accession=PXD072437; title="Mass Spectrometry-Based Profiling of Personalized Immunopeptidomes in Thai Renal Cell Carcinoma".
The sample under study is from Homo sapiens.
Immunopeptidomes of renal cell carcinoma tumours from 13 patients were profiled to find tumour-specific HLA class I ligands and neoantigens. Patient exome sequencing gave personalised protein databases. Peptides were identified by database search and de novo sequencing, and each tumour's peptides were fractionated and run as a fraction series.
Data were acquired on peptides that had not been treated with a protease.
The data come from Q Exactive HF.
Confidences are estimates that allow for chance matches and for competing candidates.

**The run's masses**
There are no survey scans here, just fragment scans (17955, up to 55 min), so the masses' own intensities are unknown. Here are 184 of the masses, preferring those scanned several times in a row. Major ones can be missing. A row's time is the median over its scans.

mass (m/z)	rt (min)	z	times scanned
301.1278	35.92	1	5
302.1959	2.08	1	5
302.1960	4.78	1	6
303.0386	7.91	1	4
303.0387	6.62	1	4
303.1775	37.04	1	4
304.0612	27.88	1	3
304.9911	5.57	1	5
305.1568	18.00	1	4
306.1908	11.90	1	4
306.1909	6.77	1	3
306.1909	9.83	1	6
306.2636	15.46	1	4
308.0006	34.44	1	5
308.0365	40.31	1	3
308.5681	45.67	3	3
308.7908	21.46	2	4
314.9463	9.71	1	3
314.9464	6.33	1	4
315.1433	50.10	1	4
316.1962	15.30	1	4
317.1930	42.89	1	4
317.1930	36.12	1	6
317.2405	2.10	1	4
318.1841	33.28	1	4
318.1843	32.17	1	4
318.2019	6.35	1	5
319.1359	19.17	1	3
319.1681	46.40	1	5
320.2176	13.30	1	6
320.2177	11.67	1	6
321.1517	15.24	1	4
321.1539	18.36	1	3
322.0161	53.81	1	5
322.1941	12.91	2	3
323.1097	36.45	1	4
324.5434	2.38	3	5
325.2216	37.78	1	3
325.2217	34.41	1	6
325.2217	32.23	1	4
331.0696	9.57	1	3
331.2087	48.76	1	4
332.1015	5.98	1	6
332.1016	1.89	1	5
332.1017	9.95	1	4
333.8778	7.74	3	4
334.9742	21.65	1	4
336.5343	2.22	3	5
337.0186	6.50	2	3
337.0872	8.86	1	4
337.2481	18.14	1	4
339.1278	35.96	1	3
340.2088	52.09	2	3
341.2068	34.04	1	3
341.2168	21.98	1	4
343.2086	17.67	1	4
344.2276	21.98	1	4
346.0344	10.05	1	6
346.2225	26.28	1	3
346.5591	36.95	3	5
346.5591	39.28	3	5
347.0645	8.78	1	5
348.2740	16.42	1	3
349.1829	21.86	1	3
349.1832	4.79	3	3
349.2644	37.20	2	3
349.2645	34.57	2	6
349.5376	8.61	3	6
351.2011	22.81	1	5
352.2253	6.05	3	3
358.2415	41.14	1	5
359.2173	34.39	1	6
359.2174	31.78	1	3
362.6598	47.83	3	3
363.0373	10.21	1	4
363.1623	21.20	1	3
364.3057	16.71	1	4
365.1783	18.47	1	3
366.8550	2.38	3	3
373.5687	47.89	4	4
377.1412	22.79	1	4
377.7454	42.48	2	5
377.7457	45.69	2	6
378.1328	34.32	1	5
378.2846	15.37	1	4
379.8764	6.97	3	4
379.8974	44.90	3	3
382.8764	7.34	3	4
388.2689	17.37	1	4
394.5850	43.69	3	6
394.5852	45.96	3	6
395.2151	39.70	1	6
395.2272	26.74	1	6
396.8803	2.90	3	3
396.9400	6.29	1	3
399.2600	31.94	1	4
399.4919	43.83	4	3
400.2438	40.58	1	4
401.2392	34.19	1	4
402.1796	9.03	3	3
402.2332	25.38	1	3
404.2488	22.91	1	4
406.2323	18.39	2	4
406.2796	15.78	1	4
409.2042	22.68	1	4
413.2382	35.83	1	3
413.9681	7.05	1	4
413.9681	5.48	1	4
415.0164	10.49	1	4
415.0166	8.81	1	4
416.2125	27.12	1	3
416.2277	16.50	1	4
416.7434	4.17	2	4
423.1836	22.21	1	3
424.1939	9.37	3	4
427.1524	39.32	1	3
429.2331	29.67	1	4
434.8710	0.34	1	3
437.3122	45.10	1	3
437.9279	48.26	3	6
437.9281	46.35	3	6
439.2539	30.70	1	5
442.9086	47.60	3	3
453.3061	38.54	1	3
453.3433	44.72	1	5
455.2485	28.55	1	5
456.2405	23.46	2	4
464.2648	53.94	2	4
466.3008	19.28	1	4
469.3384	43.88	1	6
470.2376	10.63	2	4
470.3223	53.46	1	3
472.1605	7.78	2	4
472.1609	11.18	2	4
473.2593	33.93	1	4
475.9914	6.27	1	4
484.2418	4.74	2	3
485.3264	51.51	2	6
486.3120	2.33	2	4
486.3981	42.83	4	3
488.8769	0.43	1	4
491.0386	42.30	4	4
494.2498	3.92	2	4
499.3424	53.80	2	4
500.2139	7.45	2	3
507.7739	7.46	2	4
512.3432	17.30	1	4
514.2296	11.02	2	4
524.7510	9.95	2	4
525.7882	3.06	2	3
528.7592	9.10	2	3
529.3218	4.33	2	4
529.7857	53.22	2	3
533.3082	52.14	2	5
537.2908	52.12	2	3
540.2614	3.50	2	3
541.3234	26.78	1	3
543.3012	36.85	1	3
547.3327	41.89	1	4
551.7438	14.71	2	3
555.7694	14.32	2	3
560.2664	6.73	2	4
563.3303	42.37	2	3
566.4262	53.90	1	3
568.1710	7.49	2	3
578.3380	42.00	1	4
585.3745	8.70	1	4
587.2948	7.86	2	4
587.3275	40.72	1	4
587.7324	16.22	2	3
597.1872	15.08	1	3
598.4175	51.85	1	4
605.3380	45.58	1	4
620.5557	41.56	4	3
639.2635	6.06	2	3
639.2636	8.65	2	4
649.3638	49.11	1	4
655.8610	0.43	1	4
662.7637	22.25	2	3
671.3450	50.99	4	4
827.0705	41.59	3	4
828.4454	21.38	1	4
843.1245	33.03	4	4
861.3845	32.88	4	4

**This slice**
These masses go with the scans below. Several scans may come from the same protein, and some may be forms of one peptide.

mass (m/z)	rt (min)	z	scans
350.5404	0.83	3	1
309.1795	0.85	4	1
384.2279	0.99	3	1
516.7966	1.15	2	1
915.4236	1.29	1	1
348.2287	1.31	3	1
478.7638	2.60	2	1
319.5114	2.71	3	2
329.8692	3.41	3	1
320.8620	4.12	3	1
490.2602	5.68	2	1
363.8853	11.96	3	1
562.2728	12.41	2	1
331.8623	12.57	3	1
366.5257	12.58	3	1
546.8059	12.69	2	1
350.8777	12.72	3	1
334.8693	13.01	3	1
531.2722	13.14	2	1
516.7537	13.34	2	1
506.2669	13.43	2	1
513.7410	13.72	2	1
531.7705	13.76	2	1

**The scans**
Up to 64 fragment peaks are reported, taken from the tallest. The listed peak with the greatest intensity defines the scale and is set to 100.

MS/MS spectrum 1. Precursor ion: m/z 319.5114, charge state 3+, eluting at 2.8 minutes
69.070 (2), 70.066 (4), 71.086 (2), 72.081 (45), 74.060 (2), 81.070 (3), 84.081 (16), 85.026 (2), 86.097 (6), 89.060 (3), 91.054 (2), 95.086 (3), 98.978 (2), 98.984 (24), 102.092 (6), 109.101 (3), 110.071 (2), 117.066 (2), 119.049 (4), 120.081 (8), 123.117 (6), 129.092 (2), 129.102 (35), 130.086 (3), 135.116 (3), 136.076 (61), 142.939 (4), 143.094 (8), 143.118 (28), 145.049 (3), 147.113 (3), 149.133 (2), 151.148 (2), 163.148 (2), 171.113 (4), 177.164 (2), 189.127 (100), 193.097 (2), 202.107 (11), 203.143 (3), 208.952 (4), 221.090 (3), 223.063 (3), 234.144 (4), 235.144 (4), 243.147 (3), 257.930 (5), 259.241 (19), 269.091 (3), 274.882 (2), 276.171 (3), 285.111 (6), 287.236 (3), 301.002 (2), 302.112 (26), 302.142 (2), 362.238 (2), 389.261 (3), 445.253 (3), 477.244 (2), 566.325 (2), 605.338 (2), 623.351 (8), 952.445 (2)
Suggested sequence: AVYGGFKSK 0.99
Interpreted peaks: 136.08 (imm(Y)); 72.08 (imm(V)); 129.10 (y1-H2O); 143.12 (a2); 84.08 (imm(K-NH3)); 623.35 (y6); 120.08 (imm(F)); 234.14 (y2); 171.11 (b2); 130.09 (y1-NH3); 147.11 (y1); 362.24 (y3); 605.34 (y6-H2O); 74.06 (y1++); 566.33 (y5)

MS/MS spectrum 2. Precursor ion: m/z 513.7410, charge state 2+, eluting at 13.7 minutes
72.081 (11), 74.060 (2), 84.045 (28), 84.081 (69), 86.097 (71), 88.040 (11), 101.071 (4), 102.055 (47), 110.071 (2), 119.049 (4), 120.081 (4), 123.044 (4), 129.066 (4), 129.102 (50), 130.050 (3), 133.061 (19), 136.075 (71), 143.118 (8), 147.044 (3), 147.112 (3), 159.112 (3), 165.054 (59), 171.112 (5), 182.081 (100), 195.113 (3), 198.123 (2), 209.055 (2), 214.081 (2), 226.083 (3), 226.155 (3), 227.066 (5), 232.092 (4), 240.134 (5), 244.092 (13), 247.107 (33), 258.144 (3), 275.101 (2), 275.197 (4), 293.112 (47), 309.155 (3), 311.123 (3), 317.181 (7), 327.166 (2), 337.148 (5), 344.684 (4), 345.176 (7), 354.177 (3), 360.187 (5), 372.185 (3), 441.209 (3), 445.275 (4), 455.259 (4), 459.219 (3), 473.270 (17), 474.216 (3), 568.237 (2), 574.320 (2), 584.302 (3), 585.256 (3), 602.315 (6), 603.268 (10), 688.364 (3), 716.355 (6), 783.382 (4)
Suggested sequence: DQKSSGIEY 0.99
Interpreted peaks: 182.08 (y1); 86.10 (imm(L/I)); 136.08 (imm(Y)); 84.08 (imm(K-NH3)); 293.11 (y2-H2O); 102.06 (imm(E)); 84.05 (imm(E-H2O)); 244.09 (b2); 88.04 (a1); 603.27 (b6); 143.12 (internal-GI-CO); 345.18 (internal-SSGI); 716.36 (b7); 227.07 (b2-NH3); 240.13 (internal-SGI-H2O); 360.19 (internal-KSSG); 171.11 (internal-GI); 232.09 (internal-SSG); 783.38 (y7); 101.07 (imm(Q)); 226.08 (b2-H2O); 585.26 (b6-H2O); 372.19 (b3); 354.18 (b3-H2O); 459.22 (b4); 441.21 (b4-H2O); 688.36 (a7); 258.14 (internal-SGI); 311.12 (y2); 214.08 (internal-SSG-H2O)

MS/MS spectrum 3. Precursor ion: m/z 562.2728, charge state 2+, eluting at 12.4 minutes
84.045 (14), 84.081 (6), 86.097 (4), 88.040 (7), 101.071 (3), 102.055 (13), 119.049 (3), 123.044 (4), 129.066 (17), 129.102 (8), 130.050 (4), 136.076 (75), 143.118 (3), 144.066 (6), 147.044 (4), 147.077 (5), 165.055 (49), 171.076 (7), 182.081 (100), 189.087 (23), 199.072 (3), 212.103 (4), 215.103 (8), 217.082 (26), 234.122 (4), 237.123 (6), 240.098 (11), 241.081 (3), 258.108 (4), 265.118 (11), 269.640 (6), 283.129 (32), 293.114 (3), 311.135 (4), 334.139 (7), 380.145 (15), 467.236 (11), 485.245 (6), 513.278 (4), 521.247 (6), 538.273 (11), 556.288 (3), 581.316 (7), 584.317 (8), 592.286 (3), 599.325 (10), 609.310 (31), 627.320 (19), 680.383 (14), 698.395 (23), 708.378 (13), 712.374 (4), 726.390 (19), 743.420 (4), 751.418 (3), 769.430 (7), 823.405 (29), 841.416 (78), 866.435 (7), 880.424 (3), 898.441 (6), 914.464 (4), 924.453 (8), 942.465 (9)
Suggested sequence: EQARAAVDTY 0.99
Interpreted peaks: 182.08 (y1); 841.42 (b8); 136.08 (imm(Y)); 283.13 (y2); 609.31 (b6-H2O); 823.41 (b8-H2O); 217.08 (internal-DT); 698.40 (a7); 189.09 (internal-DT-CO); 726.39 (b7); 627.32 (b6); 380.15 (y3-H2O); 84.05 (imm(E-H2O)); 102.06 (a1); 708.38 (b7-H2O); 240.10 (b2-H2O); 467.24 (b4-H2O); 538.27 (b5-H2O); 265.12 (y2-H2O); 599.33 (a6); 942.47 (b9); 215.10 (internal-VD); 924.45 (b9-H2O); 88.04 (imm(D)); 866.44 (y8); 485.25 (b4); 269.64 (b5-H2O++); 258.11 (b2); 914.46 (a9); 311.14 (b3-H2O); 556.29 (b5); 101.07 (imm(Q)); 199.07 (internal-DT-H2O); 241.08 (b2-NH3)

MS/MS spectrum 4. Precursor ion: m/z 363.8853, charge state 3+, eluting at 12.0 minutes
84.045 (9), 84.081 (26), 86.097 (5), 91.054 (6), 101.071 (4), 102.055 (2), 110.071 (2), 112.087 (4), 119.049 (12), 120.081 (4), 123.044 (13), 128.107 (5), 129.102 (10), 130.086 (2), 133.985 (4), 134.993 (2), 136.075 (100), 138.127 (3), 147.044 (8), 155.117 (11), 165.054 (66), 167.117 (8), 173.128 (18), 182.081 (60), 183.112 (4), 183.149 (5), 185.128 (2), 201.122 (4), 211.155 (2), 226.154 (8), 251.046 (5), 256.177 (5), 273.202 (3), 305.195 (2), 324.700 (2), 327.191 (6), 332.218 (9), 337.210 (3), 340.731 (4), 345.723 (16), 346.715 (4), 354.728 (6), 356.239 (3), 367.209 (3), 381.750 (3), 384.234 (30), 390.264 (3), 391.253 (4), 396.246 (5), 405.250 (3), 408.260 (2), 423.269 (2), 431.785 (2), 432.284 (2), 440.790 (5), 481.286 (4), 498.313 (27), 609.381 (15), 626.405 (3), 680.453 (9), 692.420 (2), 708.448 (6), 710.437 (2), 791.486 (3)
Suggested sequence: RVQPKVTVY 0.99
Interpreted peaks: 136.08 (imm(Y)); 182.08 (y1); 384.23 (b3); 84.08 (imm(K-NH3)); 173.13 (internal-VT-CO); 345.72 (b6-H2O++); 609.38 (b5); 84.05 (imm(Q-NH3)); 680.45 (a6); 226.15 (internal-PK); 708.45 (b6); 354.73 (b6++); 396.25 (b7-H2O++); 256.18 (b2); 120.08 (b2-NH3++); 112.09 (imm(R-NH3)); 183.11 (internal-VT-H2O); 201.12 (internal-VT); 481.29 (b4); 101.07 (imm(Q)); 356.24 (a3); 405.25 (b7++); 367.21 (b3-NH3); 791.49 (b7-H2O); 305.20 (b5++)

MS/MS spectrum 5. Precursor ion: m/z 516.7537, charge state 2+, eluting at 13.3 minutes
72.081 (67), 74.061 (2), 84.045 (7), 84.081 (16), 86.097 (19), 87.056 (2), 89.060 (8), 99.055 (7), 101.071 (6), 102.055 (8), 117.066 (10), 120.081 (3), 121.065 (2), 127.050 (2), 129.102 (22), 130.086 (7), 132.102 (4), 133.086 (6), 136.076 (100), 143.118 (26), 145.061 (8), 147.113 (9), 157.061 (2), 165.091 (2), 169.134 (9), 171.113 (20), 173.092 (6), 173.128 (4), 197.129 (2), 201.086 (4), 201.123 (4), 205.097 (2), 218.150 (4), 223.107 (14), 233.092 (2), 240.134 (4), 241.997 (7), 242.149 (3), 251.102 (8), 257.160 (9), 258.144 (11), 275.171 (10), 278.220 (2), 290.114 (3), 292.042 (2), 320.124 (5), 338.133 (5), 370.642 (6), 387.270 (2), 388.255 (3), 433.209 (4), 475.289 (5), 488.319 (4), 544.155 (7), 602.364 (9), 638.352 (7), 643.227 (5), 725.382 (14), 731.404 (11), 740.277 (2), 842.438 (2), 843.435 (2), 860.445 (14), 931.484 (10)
Suggested sequence: GSYSYSIQK 0.99
Interpreted peaks: 136.08 (imm(Y)); 129.10 (y1-H2O); 86.10 (imm(L/I)); 84.08 (imm(K-NH3)); 725.38 (y6); 258.14 (y2-NH3); 117.07 (a2); 275.17 (y2); 147.11 (y1); 257.16 (y2-H2O); 145.06 (b2); 84.05 (imm(Q-NH3)); 638.35 (y5); 130.09 (y1-NH3); 101.07 (imm(Q)); 320.12 (internal-SYS-H2O); 475.29 (y4); 338.13 (internal-SYS); 290.11 (b3-H2O); 388.26 (y3); 127.05 (b2-H2O)

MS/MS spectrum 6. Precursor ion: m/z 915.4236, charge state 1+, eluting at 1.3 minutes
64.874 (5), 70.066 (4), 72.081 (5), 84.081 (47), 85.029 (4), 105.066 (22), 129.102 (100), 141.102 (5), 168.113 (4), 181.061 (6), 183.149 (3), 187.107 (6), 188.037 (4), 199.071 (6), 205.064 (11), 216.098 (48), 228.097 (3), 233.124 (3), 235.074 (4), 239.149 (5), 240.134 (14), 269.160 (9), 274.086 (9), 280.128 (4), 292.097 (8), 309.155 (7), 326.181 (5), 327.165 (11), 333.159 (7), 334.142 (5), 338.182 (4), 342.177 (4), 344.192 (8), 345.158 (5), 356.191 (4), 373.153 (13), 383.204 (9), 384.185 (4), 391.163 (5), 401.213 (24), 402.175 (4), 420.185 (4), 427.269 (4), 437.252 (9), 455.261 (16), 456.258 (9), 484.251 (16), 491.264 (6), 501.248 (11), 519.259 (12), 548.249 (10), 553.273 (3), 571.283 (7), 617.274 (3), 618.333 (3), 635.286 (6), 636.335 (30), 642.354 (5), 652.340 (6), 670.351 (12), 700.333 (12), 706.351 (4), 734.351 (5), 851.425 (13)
Suggested sequence: SQKGM(ox)SVY 0.99
Interpreted peaks: 216.10 (b2); 84.08 (imm(K-NH3)); 636.34 (y6-CH4SO); 401.21 (b4); 484.25 (b5-CH4SO); 851.43 (precursor-CH4SO); 700.33 (y6); 670.35 (b7-CH4SO); 548.25 (b5); 383.20 (b4-H2O); 274.09 (internal-GM(ox)S-H2O); 344.19 (b3); 292.10 (internal-GM(ox)S); 571.28 (b6-CH4SO); 333.16 (internal-KGM(ox)); 635.29 (b6); 734.35 (b7); 334.14 (internal-M(ox)SV); 391.16 (internal-GM(ox)SV); 72.08 (imm(V)); 706.35 (a7); 384.19 (b4-NH3); 617.27 (b6-H2O)

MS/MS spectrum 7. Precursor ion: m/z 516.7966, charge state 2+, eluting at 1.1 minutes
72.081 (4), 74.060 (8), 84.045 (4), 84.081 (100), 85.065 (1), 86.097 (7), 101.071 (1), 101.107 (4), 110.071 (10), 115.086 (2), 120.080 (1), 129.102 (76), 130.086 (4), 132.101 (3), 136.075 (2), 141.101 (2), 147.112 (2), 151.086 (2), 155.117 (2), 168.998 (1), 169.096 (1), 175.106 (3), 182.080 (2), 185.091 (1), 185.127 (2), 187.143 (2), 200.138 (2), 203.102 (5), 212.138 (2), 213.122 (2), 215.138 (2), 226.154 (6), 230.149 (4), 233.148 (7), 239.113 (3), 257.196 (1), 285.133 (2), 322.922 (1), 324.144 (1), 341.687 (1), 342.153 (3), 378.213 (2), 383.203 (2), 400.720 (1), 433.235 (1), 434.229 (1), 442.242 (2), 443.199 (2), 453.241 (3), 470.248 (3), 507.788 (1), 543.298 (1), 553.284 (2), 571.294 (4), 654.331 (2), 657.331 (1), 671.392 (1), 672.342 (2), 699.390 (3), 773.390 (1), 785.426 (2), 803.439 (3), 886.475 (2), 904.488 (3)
Suggested sequence: KTKGFHTTI 0.99
Interpreted peaks: 84.08 (imm(K-NH3)); 110.07 (imm(H)); 74.06 (imm(T)); 233.15 (y2); 86.10 (imm(L/I)); 101.11 (a1); 230.15 (b2); 132.10 (y1); 453.24 (y4-H2O); 904.49 (y8); 803.44 (y7); 699.39 (b6); 886.48 (y8-H2O); 442.24 (b8-H2O++); 212.14 (b2-H2O); 213.12 (b2-NH3); 785.43 (y7-H2O); 215.14 (y2-H2O); 657.33 (y6-H2O); 400.72 (b7++); 341.69 (b6-NH3++); 120.08 (imm(F)); 507.79 (precursor-H2O++); 671.39 (a6)

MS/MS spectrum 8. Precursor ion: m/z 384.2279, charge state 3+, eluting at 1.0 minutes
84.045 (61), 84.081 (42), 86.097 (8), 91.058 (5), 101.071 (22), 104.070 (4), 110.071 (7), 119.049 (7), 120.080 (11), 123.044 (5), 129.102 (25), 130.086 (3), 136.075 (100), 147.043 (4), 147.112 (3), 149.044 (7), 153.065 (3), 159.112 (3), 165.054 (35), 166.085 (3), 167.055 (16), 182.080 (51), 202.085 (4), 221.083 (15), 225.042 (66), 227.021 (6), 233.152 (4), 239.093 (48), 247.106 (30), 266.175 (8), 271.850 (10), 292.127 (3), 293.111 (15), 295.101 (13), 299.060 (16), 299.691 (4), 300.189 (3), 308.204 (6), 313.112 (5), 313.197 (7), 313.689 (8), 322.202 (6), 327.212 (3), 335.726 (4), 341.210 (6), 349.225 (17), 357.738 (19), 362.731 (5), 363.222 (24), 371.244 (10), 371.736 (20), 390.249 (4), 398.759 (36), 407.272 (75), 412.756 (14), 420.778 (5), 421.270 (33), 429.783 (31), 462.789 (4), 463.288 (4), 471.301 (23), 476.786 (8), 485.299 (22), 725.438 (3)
Suggested sequence: KTRRTVVQY 0.99
Interpreted peaks: 136.08 (imm(Y)); 84.05 (imm(Q-NH3)); 182.08 (y1); 84.08 (imm(K-NH3)); 421.27 (b7++); 363.22 (b6-NH3++); 485.30 (b8++); 101.07 (imm(Q)); 371.74 (b6++); 293.11 (y2-NH3); 412.76 (b7-NH3++); 313.69 (b5-NH3++); 476.79 (b8-NH3++); 313.20 (b5-H2O++); 322.20 (b5++); 362.73 (b6-H2O++); 725.44 (b6-NH3); 300.19 (internal-TVV); 292.13 (y2-H2O)

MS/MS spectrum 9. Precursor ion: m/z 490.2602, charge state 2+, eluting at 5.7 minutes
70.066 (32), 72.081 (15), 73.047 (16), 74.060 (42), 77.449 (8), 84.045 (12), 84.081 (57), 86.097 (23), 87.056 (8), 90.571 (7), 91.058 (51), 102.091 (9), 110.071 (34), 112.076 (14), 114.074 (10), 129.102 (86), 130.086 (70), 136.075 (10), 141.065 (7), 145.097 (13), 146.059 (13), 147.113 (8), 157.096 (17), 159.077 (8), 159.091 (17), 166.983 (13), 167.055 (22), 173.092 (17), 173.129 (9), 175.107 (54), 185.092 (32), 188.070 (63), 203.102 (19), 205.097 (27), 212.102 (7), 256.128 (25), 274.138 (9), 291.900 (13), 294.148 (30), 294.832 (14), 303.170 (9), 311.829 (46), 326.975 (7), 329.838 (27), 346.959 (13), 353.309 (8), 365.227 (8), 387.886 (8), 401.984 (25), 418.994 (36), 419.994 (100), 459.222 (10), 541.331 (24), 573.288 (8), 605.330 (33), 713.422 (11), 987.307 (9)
Suggested sequence: TTATPTIM(ox)K 0.99
Interpreted peaks: 129.10 (y1-H2O); 130.09 (y1-NH3); 84.08 (imm(K-NH3)); 175.11 (a2); 74.06 (a1); 605.33 (y5); 70.07 (imm(P)); 185.09 (b2-H2O); 294.15 (y2); 256.13 (b3-H2O); 541.33 (y5-CH4SO); 86.10 (imm(L/I)); 203.10 (b2); 713.42 (y7-CH4SO); 274.14 (b3); 303.17 (y5++); 147.11 (y1); 573.29 (b6)

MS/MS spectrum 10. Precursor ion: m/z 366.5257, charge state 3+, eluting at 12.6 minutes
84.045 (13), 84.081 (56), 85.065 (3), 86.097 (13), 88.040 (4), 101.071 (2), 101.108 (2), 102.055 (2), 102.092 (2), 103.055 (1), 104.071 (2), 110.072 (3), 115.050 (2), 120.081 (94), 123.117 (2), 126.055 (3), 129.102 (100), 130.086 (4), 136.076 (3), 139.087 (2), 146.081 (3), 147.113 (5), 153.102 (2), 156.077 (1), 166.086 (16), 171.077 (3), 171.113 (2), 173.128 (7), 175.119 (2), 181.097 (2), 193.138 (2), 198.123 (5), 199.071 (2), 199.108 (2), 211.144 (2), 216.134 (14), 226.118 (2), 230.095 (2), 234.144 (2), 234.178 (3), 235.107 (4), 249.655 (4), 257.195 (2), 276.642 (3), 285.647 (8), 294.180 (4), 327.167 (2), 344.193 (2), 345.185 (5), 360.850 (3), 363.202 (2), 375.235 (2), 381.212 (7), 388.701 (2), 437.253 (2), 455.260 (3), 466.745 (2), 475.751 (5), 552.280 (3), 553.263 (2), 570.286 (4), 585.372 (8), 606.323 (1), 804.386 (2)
Suggested sequence: (pyro)-QSKKDFSKF 0.99
Interpreted peaks: 120.08 (imm(F)); 84.08 (imm(K-NH3)); 166.09 (y1); 84.05 (a1); 285.65 (b5++); 381.21 (y3); 570.29 (b5); 294.18 (y2); 88.04 (imm(D)); 455.26 (b4); 276.64 (b5-H2O++); 171.08 (a2); 360.85 (precursor-NH3+++); 552.28 (b5-H2O); 466.75 (b8++); 363.20 (y3-H2O); 101.11 (imm(K)); 437.25 (b4-H2O); 199.07 (b2); 553.26 (b5-NH3); 101.07 (imm(Q)); 804.39 (b7); 327.17 (b3)

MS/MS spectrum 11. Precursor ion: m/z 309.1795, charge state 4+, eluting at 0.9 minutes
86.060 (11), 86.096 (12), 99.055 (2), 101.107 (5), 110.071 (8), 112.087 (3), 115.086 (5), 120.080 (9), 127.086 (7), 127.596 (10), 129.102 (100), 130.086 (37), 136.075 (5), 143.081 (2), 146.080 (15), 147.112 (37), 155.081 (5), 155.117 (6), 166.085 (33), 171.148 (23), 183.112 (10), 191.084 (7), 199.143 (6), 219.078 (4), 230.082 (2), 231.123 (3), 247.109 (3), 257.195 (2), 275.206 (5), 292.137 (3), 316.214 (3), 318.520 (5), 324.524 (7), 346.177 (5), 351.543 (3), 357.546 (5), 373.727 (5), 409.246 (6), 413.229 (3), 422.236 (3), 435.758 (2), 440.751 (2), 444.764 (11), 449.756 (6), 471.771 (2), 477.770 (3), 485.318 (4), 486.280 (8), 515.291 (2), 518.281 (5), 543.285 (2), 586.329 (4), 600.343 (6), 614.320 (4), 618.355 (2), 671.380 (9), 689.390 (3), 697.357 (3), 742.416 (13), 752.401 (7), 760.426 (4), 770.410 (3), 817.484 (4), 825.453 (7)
Suggested sequence: VVM(ox)AADRSLKK 0.99
Interpreted peaks: 129.10 (y1-H2O); 130.09 (y1-NH3); 147.11 (y1); 171.15 (a2); 86.10 (imm(L/I)); 444.76 (y8++); 486.28 (y9-CH4SO++); 409.25 (y7++); 199.14 (b2); 346.18 (b3); 101.11 (imm(K)); 275.21 (y2); 518.28 (y9++); 373.73 (y6++); 485.32 (internal-RSLK); 817.48 (y7); 112.09 (imm(R-NH3)); 316.21 (y5++); 257.20 (y2-H2O); 435.76 (y8-H2O++)

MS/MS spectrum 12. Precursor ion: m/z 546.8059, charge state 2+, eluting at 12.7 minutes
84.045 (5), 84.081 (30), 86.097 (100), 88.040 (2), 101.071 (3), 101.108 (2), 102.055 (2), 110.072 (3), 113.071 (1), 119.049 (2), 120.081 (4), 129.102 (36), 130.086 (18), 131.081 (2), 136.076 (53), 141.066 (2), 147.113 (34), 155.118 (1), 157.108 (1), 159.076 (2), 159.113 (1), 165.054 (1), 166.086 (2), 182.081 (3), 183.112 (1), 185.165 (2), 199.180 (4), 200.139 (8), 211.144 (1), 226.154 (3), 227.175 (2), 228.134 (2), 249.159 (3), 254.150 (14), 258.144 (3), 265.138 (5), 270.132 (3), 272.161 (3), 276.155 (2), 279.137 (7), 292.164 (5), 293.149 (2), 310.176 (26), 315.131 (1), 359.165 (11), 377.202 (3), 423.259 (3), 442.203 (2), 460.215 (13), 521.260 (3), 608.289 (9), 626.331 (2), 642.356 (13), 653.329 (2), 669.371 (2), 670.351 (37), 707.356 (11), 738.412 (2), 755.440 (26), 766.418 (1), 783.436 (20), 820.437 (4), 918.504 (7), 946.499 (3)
Suggested sequence: RSDTPLIYK 0.99
Interpreted peaks: 86.10 (imm(L/I)); 136.08 (imm(Y)); 670.35 (b6); 129.10 (y1-H2O); 147.11 (y1); 84.08 (imm(K-NH3)); 310.18 (y2); 755.44 (a7); 783.44 (b7); 130.09 (y1-NH3); 460.22 (b4); 642.36 (a6); 359.17 (b3); 279.14 (b5++); 918.50 (a8); 292.16 (y2-H2O); 199.18 (internal-LI-CO); 423.26 (y3); 946.50 (b8); 270.13 (b5-H2O++); 101.11 (imm(K)); 227.18 (internal-LI); 442.20 (b4-H2O); 653.33 (b6-NH3); 88.04 (imm(D)); 293.15 (y2-NH3); 211.14 (internal-PL)

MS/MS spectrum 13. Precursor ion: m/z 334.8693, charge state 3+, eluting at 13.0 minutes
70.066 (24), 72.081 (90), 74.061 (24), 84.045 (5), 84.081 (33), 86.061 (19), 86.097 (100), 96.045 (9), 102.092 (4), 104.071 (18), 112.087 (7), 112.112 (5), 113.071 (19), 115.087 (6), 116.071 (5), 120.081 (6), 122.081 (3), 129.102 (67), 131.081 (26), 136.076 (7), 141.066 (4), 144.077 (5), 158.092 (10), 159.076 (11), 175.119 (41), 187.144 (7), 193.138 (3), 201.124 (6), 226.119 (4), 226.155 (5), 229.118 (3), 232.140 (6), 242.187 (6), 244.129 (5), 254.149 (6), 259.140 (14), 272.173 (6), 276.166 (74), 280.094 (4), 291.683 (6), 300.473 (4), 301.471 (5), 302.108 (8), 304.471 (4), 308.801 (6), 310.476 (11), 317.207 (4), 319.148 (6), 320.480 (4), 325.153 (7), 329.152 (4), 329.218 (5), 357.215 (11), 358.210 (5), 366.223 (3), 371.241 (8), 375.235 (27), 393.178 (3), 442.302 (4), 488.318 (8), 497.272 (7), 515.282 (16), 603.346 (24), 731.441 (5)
Suggested sequence: GTIKDIVTR 0.99
Interpreted peaks: 86.10 (imm(L/I)); 72.08 (imm(V)); 276.17 (y2); 175.12 (y1); 84.08 (imm(K-NH3)); 375.24 (y3); 131.08 (a2); 603.35 (y5); 74.06 (imm(T)); 515.28 (b5); 259.14 (y2-NH3); 357.22 (y6-H2O++); 159.08 (b2); 158.09 (y1-NH3); 488.32 (y4); 497.27 (b5-H2O); 112.09 (imm(R-NH3)); 254.15 (b3-H2O); 242.19 (internal-IK); 201.12 (internal-VT); 358.21 (y3-NH3); 244.13 (internal-KD); 731.44 (y6); 141.07 (b2-H2O); 229.12 (internal-DI); 366.22 (y6++)

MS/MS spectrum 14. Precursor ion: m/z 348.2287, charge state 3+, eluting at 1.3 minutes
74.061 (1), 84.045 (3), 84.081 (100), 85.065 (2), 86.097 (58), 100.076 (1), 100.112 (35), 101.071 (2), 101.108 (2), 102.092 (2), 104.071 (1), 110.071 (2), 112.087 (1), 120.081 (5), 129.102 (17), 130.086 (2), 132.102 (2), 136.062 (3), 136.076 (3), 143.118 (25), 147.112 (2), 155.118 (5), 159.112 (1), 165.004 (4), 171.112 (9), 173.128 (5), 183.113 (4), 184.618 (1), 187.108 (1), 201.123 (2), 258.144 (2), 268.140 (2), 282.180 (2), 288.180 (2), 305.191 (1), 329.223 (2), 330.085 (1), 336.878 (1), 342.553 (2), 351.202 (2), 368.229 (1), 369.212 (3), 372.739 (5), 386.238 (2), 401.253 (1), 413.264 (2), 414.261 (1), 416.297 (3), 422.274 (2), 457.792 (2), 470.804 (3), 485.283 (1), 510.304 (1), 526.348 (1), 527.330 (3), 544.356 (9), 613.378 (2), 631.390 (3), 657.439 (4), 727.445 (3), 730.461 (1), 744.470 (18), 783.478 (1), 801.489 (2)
Suggested sequence: KAVSLQRKL 0.99
Interpreted peaks: 84.08 (imm(K-NH3)); 86.10 (imm(L/I)); 744.47 (y6); 544.36 (y4); 372.74 (y6++); 657.44 (y5); 183.11 (b2-NH3); 527.33 (y4-NH3); 84.05 (imm(Q-NH3)); 416.30 (y3); 369.21 (b4-NH3); 727.45 (y6-NH3); 101.07 (imm(Q)); 132.10 (y1); 422.27 (y7++); 457.79 (y8++); 413.26 (y7-H2O++); 258.14 (internal-AVS); 342.55 (precursor-NH3+++); 329.22 (y5++); 101.11 (a1); 282.18 (b3-NH3); 386.24 (b4); 368.23 (b4-H2O); 184.62 (b4-H2O++); 783.48 (b7); 112.09 (imm(R-NH3)); 485.28 (internal-SLQR); 305.19 (b6-H2O++); 526.35 (y4-H2O)

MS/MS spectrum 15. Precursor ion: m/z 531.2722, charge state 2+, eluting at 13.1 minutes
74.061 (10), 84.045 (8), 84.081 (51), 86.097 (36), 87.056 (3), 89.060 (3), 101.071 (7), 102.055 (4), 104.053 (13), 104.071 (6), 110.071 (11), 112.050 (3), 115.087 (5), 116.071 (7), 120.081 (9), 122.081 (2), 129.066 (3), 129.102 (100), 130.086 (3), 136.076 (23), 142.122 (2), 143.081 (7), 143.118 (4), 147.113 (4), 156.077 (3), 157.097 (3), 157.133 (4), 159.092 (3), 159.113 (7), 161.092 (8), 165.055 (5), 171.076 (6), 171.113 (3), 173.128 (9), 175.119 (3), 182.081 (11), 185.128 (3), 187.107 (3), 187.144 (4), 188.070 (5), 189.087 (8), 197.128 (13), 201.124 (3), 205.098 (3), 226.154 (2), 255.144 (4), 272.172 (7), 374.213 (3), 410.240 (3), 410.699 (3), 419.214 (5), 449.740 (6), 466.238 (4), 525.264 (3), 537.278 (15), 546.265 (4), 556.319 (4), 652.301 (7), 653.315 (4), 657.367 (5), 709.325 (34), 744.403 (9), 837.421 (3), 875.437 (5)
Suggested sequence: (pyro)-QLKGDAQRY 0.99
Interpreted peaks: 84.08 (imm(K-NH3)); 86.10 (imm(L/I)); 709.33 (y6); 136.08 (imm(Y)); 537.28 (y4); 197.13 (a2); 182.08 (y1); 84.05 (a1); 101.07 (imm(Q)); 652.30 (y5); 419.21 (y7++); 466.24 (y3); 410.24 (b4); 837.42 (y7); 410.70 (y7-NH3++); 525.26 (b5)

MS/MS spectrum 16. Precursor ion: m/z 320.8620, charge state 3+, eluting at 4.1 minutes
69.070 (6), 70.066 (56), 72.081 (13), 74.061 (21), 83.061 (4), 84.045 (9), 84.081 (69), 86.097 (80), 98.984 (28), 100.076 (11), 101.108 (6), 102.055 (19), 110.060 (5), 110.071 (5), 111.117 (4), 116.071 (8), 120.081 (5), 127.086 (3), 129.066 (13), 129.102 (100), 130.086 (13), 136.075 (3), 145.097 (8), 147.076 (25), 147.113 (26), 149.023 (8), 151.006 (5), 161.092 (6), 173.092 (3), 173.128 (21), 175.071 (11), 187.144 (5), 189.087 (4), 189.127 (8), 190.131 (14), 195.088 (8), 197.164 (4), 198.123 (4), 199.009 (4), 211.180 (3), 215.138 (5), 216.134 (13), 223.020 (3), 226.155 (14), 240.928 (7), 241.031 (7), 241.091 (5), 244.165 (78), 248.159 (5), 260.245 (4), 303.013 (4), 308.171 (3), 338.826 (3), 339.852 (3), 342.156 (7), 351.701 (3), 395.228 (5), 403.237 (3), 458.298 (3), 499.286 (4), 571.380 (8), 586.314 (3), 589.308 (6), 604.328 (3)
Suggested sequence: SSSKITIPK 0.99
Interpreted peaks: 129.10 (y1-H2O); 86.10 (imm(L/I)); 244.17 (y2); 84.08 (imm(K-NH3)); 70.07 (imm(P)); 147.11 (y1); 147.08 (a2); 74.06 (y1++); 226.16 (y2-H2O); 130.09 (y1-NH3); 175.07 (b2); 571.38 (y5); 101.11 (imm(K)); 458.30 (y4); 586.31 (b6-H2O); 604.33 (b6)

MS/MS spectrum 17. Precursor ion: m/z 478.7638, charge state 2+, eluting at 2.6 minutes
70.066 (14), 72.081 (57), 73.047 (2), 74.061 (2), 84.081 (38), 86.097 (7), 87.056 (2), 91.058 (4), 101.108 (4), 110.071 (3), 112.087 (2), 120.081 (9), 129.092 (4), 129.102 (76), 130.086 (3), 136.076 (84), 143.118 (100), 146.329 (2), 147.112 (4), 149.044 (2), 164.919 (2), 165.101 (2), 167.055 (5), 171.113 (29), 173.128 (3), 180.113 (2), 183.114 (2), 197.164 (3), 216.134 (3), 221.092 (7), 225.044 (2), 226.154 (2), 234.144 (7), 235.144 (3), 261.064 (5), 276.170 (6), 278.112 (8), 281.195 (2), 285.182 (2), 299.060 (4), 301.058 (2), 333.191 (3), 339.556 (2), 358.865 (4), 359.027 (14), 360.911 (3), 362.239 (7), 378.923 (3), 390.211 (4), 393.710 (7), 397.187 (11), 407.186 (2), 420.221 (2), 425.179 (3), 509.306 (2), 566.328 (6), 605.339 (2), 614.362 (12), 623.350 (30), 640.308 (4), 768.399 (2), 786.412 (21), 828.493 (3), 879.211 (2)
Same neutral mass as scan 1, in a different charge state and at about the same time. The peaks in common include scan 1's b2, y1, y2, y3, y5 and y6.
Suggested sequence: AVYGGFKSK 0.99
Interpreted peaks: 143.12 (a2); 136.08 (imm(Y)); 129.10 (y1-H2O); 72.08 (imm(V)); 84.08 (imm(K-NH3)); 623.35 (y6); 171.11 (b2); 786.41 (y7); 120.08 (imm(F)); 278.11 (internal-YGG); 362.24 (y3); 234.14 (y2); 393.71 (y7++); 221.09 (internal-YG); 276.17 (internal-FK); 566.33 (y5); 390.21 (internal-GGFK); 147.11 (y1); 101.11 (imm(K)); 425.18 (internal-YGGF); 216.13 (y2-H2O); 333.19 (internal-GFK); 130.09 (y1-NH3); 605.34 (y6-H2O); 768.40 (y7-H2O); 420.22 (internal-GFKS); 509.31 (y4)

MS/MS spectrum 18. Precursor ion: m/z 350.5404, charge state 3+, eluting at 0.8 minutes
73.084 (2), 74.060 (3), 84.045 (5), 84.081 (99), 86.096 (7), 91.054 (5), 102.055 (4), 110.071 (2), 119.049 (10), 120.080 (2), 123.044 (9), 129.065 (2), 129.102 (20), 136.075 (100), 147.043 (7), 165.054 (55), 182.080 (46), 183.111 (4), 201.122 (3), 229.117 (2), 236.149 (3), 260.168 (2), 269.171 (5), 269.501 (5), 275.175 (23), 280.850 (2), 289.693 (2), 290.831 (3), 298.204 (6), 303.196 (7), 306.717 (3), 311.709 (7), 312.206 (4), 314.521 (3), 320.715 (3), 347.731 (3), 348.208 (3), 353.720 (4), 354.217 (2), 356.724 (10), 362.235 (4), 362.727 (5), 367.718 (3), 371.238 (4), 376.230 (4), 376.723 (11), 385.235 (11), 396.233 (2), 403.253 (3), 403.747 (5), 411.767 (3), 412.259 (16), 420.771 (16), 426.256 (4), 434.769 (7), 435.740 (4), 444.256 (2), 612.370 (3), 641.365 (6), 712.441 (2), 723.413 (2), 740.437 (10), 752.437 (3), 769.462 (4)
Suggested sequence: KQRKVEVY 0.90
Interpreted peaks: 136.08 (imm(Y)); 84.08 (imm(K-NH3)); 182.08 (y1); 376.72 (b6-NH3++); 385.24 (b6++); 311.71 (b5-H2O++); 434.77 (b7++); 84.05 (imm(E-H2O)); 102.06 (imm(E)); 426.26 (b7-NH3++); 769.46 (b6); 376.23 (b6-H2O++); 752.44 (b6-NH3); 320.72 (b5++); 396.23 (b3-NH3); 120.08 (b2-H2O++)

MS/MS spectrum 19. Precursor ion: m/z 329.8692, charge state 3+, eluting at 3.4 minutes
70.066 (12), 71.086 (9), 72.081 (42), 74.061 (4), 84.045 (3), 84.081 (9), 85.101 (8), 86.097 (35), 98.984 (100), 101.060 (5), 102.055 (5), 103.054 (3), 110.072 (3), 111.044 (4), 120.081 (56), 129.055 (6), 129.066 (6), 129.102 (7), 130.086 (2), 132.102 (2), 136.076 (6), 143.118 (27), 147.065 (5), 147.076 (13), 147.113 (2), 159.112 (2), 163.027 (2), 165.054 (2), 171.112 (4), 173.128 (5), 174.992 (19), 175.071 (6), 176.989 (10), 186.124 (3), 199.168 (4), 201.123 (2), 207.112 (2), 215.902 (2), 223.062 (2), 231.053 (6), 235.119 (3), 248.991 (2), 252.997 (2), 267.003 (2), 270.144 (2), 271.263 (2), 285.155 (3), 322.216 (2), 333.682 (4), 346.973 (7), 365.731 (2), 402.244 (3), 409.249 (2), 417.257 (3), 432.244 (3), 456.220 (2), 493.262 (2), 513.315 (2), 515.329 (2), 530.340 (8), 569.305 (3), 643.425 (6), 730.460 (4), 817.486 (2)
Suggested sequence: AVSSLIRNK 0.99
Interpreted peaks: 72.08 (imm(V)); 86.10 (imm(L/I)); 143.12 (a2); 84.08 (imm(K-NH3)); 530.34 (y4); 129.10 (y1-H2O); 643.43 (y5); 171.11 (b2); 74.06 (y1++); 730.46 (y6); 417.26 (y3); 130.09 (y1-NH3); 365.73 (y6++); 147.11 (y1); 322.22 (y5++); 513.32 (y4-NH3); 409.25 (y7++); 817.49 (y7)

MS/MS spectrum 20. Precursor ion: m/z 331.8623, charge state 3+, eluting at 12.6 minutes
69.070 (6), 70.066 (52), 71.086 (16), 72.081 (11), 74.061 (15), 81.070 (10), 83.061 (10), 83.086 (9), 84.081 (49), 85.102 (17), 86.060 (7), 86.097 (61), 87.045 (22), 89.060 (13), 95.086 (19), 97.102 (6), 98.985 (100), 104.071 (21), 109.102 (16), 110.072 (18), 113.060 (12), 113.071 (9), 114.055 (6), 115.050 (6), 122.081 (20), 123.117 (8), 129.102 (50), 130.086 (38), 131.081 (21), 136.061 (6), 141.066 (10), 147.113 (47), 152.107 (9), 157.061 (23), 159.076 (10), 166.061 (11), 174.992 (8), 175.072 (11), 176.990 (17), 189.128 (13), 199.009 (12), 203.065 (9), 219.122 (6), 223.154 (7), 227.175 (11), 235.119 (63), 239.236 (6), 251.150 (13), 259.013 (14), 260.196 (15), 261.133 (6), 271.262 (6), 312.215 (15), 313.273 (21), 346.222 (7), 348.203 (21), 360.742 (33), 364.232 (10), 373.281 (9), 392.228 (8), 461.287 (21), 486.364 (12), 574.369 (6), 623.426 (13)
Suggested sequence: ASDPHIIIK 0.99
Interpreted peaks: 86.10 (imm(L/I)); 70.07 (imm(P)); 129.10 (y1-H2O); 84.08 (imm(K-NH3)); 147.11 (y1); 130.09 (y1-NH3); 360.74 (y6++); 461.29 (internal-PHII); 131.08 (a2); 348.20 (internal-PHI); 110.07 (imm(H)); 74.06 (y1++); 312.22 (y5++); 260.20 (y2); 623.43 (y5); 486.36 (y4); 159.08 (b2); 364.23 (internal-HII); 141.07 (b2-H2O); 373.28 (y3); 574.37 (internal-PHIII)

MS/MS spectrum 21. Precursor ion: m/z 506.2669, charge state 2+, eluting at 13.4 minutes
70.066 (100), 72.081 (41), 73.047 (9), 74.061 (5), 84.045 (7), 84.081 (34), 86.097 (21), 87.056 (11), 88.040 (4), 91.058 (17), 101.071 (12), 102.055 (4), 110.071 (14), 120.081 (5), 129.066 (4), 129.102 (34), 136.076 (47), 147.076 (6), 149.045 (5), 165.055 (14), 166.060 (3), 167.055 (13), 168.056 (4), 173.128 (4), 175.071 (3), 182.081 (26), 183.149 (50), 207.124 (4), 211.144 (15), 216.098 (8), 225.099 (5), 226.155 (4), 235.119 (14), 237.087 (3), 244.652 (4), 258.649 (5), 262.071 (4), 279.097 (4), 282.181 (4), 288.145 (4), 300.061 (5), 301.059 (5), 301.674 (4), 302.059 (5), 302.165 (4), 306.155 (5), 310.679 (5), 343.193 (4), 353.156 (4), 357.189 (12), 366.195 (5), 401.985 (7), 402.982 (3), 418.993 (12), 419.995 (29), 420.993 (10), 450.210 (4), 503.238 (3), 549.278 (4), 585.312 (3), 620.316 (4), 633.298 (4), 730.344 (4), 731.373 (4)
Suggested sequence: PIAPHSQVY 0.99
Interpreted peaks: 70.07 (imm(P)); 183.15 (a2); 136.08 (imm(Y)); 72.08 (imm(V)); 182.08 (y1); 86.10 (imm(L/I)); 211.14 (b2); 235.12 (internal-PH); 110.07 (imm(H)); 101.07 (imm(Q)); 357.19 (b7-H2O++); 216.10 (internal-SQ); 84.05 (imm(Q-NH3)); 225.10 (internal-HS); 306.16 (internal-APH); 258.65 (b5++); 366.20 (b7++); 730.34 (y6); 282.18 (b3); 633.30 (y5); 302.17 (b6++); 207.12 (internal-PH-CO); 353.16 (internal-HSQ); 450.21 (internal-PHSQ); 549.28 (internal-PHSQV); 585.31 (b6-H2O)

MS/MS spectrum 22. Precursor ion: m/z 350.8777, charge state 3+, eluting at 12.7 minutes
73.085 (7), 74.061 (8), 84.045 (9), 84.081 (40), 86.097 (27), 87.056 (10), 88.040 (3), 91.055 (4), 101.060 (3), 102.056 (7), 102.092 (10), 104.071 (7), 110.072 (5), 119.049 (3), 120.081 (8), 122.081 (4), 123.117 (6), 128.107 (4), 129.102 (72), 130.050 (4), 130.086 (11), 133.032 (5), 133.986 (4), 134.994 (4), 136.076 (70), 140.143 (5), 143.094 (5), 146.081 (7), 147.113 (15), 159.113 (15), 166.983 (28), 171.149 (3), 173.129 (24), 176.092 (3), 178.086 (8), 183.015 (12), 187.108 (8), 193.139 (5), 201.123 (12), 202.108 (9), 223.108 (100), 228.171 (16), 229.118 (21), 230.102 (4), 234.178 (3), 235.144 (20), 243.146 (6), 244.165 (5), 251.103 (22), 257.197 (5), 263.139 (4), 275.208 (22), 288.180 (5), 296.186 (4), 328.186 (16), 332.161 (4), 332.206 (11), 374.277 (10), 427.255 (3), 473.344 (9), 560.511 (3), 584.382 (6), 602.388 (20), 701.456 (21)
Suggested sequence: VSYVEVVKK 0.99
Interpreted peaks: 129.10 (y1-H2O); 136.08 (imm(Y)); 84.08 (imm(K-NH3)); 275.21 (y2); 701.46 (y6); 602.39 (y5); 328.19 (internal-VEV); 147.11 (y1); 159.11 (a2); 130.09 (y1-NH3); 374.28 (y3); 84.05 (imm(E-H2O)); 473.34 (y4); 187.11 (b2); 74.06 (y1++); 102.06 (imm(E)); 584.38 (y5-H2O); 257.20 (y2-H2O); 332.16 (b3-H2O); 427.26 (internal-VEVV)

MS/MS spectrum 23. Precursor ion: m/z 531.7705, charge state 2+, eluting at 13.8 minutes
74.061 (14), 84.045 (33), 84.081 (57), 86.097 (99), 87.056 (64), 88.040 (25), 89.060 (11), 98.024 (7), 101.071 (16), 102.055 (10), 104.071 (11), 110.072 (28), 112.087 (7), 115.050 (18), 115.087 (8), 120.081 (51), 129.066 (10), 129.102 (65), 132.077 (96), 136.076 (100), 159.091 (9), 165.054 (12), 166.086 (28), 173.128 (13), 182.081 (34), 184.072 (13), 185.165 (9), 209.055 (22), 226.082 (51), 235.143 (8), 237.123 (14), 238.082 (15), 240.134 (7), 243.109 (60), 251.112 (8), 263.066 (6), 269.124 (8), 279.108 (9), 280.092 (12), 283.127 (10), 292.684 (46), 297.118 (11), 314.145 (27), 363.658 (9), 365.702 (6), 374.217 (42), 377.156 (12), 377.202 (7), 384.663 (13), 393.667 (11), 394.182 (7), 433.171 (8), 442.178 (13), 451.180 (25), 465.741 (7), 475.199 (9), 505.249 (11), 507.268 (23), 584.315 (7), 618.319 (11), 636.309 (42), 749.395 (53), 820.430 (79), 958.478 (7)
Suggested sequence: NQAIERNAF 0.99
Interpreted peaks: 86.10 (imm(L/I)); 820.43 (y7); 87.06 (a1); 243.11 (b2); 749.40 (y6); 120.08 (imm(F)); 226.08 (b2-NH3); 636.31 (y5); 84.05 (imm(E-H2O)); 166.09 (y1); 314.15 (b3); 507.27 (y4); 101.07 (imm(Q)); 237.12 (y2); 297.12 (b3-NH3); 102.06 (imm(E)); 465.74 (y8-H2O++); 112.09 (imm(R-NH3))

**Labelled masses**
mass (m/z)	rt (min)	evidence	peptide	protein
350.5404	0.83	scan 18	KQRKVEVY	RNF40
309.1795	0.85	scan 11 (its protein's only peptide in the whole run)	VVM(ox)AADRSLKK	TSPYL1 (rests on one peptide)
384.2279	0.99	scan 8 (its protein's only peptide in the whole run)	KTRRTVVQY	LRP2 (rests on one peptide)
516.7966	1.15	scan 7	KTKGFHTTI	CNN3
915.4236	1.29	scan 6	SQKGM(ox)SVY	CNN3
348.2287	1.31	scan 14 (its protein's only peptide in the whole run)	KAVSLQRKL	ZNF638 (rests on one peptide)
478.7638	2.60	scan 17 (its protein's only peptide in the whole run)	AVYGGFKSK	ADH1B (rests on one peptide)
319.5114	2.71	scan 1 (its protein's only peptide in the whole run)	AVYGGFKSK	ADH1B (rests on one peptide)
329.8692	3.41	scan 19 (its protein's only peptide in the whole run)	AVSSLIRNK	PRKAG1 (rests on one peptide)
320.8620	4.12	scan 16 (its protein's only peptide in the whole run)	SSSKITIPK	PLA1A (rests on one peptide)
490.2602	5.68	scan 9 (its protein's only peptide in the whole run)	TTATPTIM(ox)K	SAMD4A (rests on one peptide)
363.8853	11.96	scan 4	RVQPKVTVY	HLA-DRB1 (or a close relative)
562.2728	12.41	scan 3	EQARAAVDTY	HLA-DRB1
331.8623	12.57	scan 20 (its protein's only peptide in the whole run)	ASDPHIIIK	KIDINS220 (rests on one peptide)
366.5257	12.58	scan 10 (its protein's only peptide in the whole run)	(pyro)-QSKKDFSKF	TMBIM4 (rests on one peptide)
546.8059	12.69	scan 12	RSDTPLIYK	IARS1
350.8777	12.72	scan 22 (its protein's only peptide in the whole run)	VSYVEVVKK	SORBS2 (rests on one peptide)
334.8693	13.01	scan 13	GTIKDIVTR	IARS1
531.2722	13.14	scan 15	(pyro)-QLKGDAQRY	RNF40
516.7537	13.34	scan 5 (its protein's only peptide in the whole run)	GSYSYSIQK	DMGDH (rests on one peptide)
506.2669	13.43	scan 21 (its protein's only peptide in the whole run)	PIAPHSQVY	PALMD (rests on one peptide)
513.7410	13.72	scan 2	DQKSSGIEY	ICE1
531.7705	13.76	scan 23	NQAIERNAF	NDEL1 (or a close relative)

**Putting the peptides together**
- Scans 3 and 4: 2 peptides of HLA class II histocompatibility antigen, DRB1 beta chain (HLA-DRB1, P01911). These scans cover residues 98-107 and 123-131 of its 266 residues. 1 of the peptides could also come from a close relative.
- Scans 6 and 7: 2 peptides of Calponin-3 (CNN3, Q15417). These scans cover residues 130-138 and 254-261 of its 329 residues.
- Scans 12 and 13: 2 peptides of Isoleucine--tRNA ligase, cytoplasmic (IARS1, P41252). These scans cover residues 62-70 and 402-410 of its 1262 residues.
- Scans 15 and 18: 2 peptides of E3 ubiquitin-protein ligase BRE1B (RNF40, O75150). These scans cover residues 496-504 and 921-928 of its 1001 residues.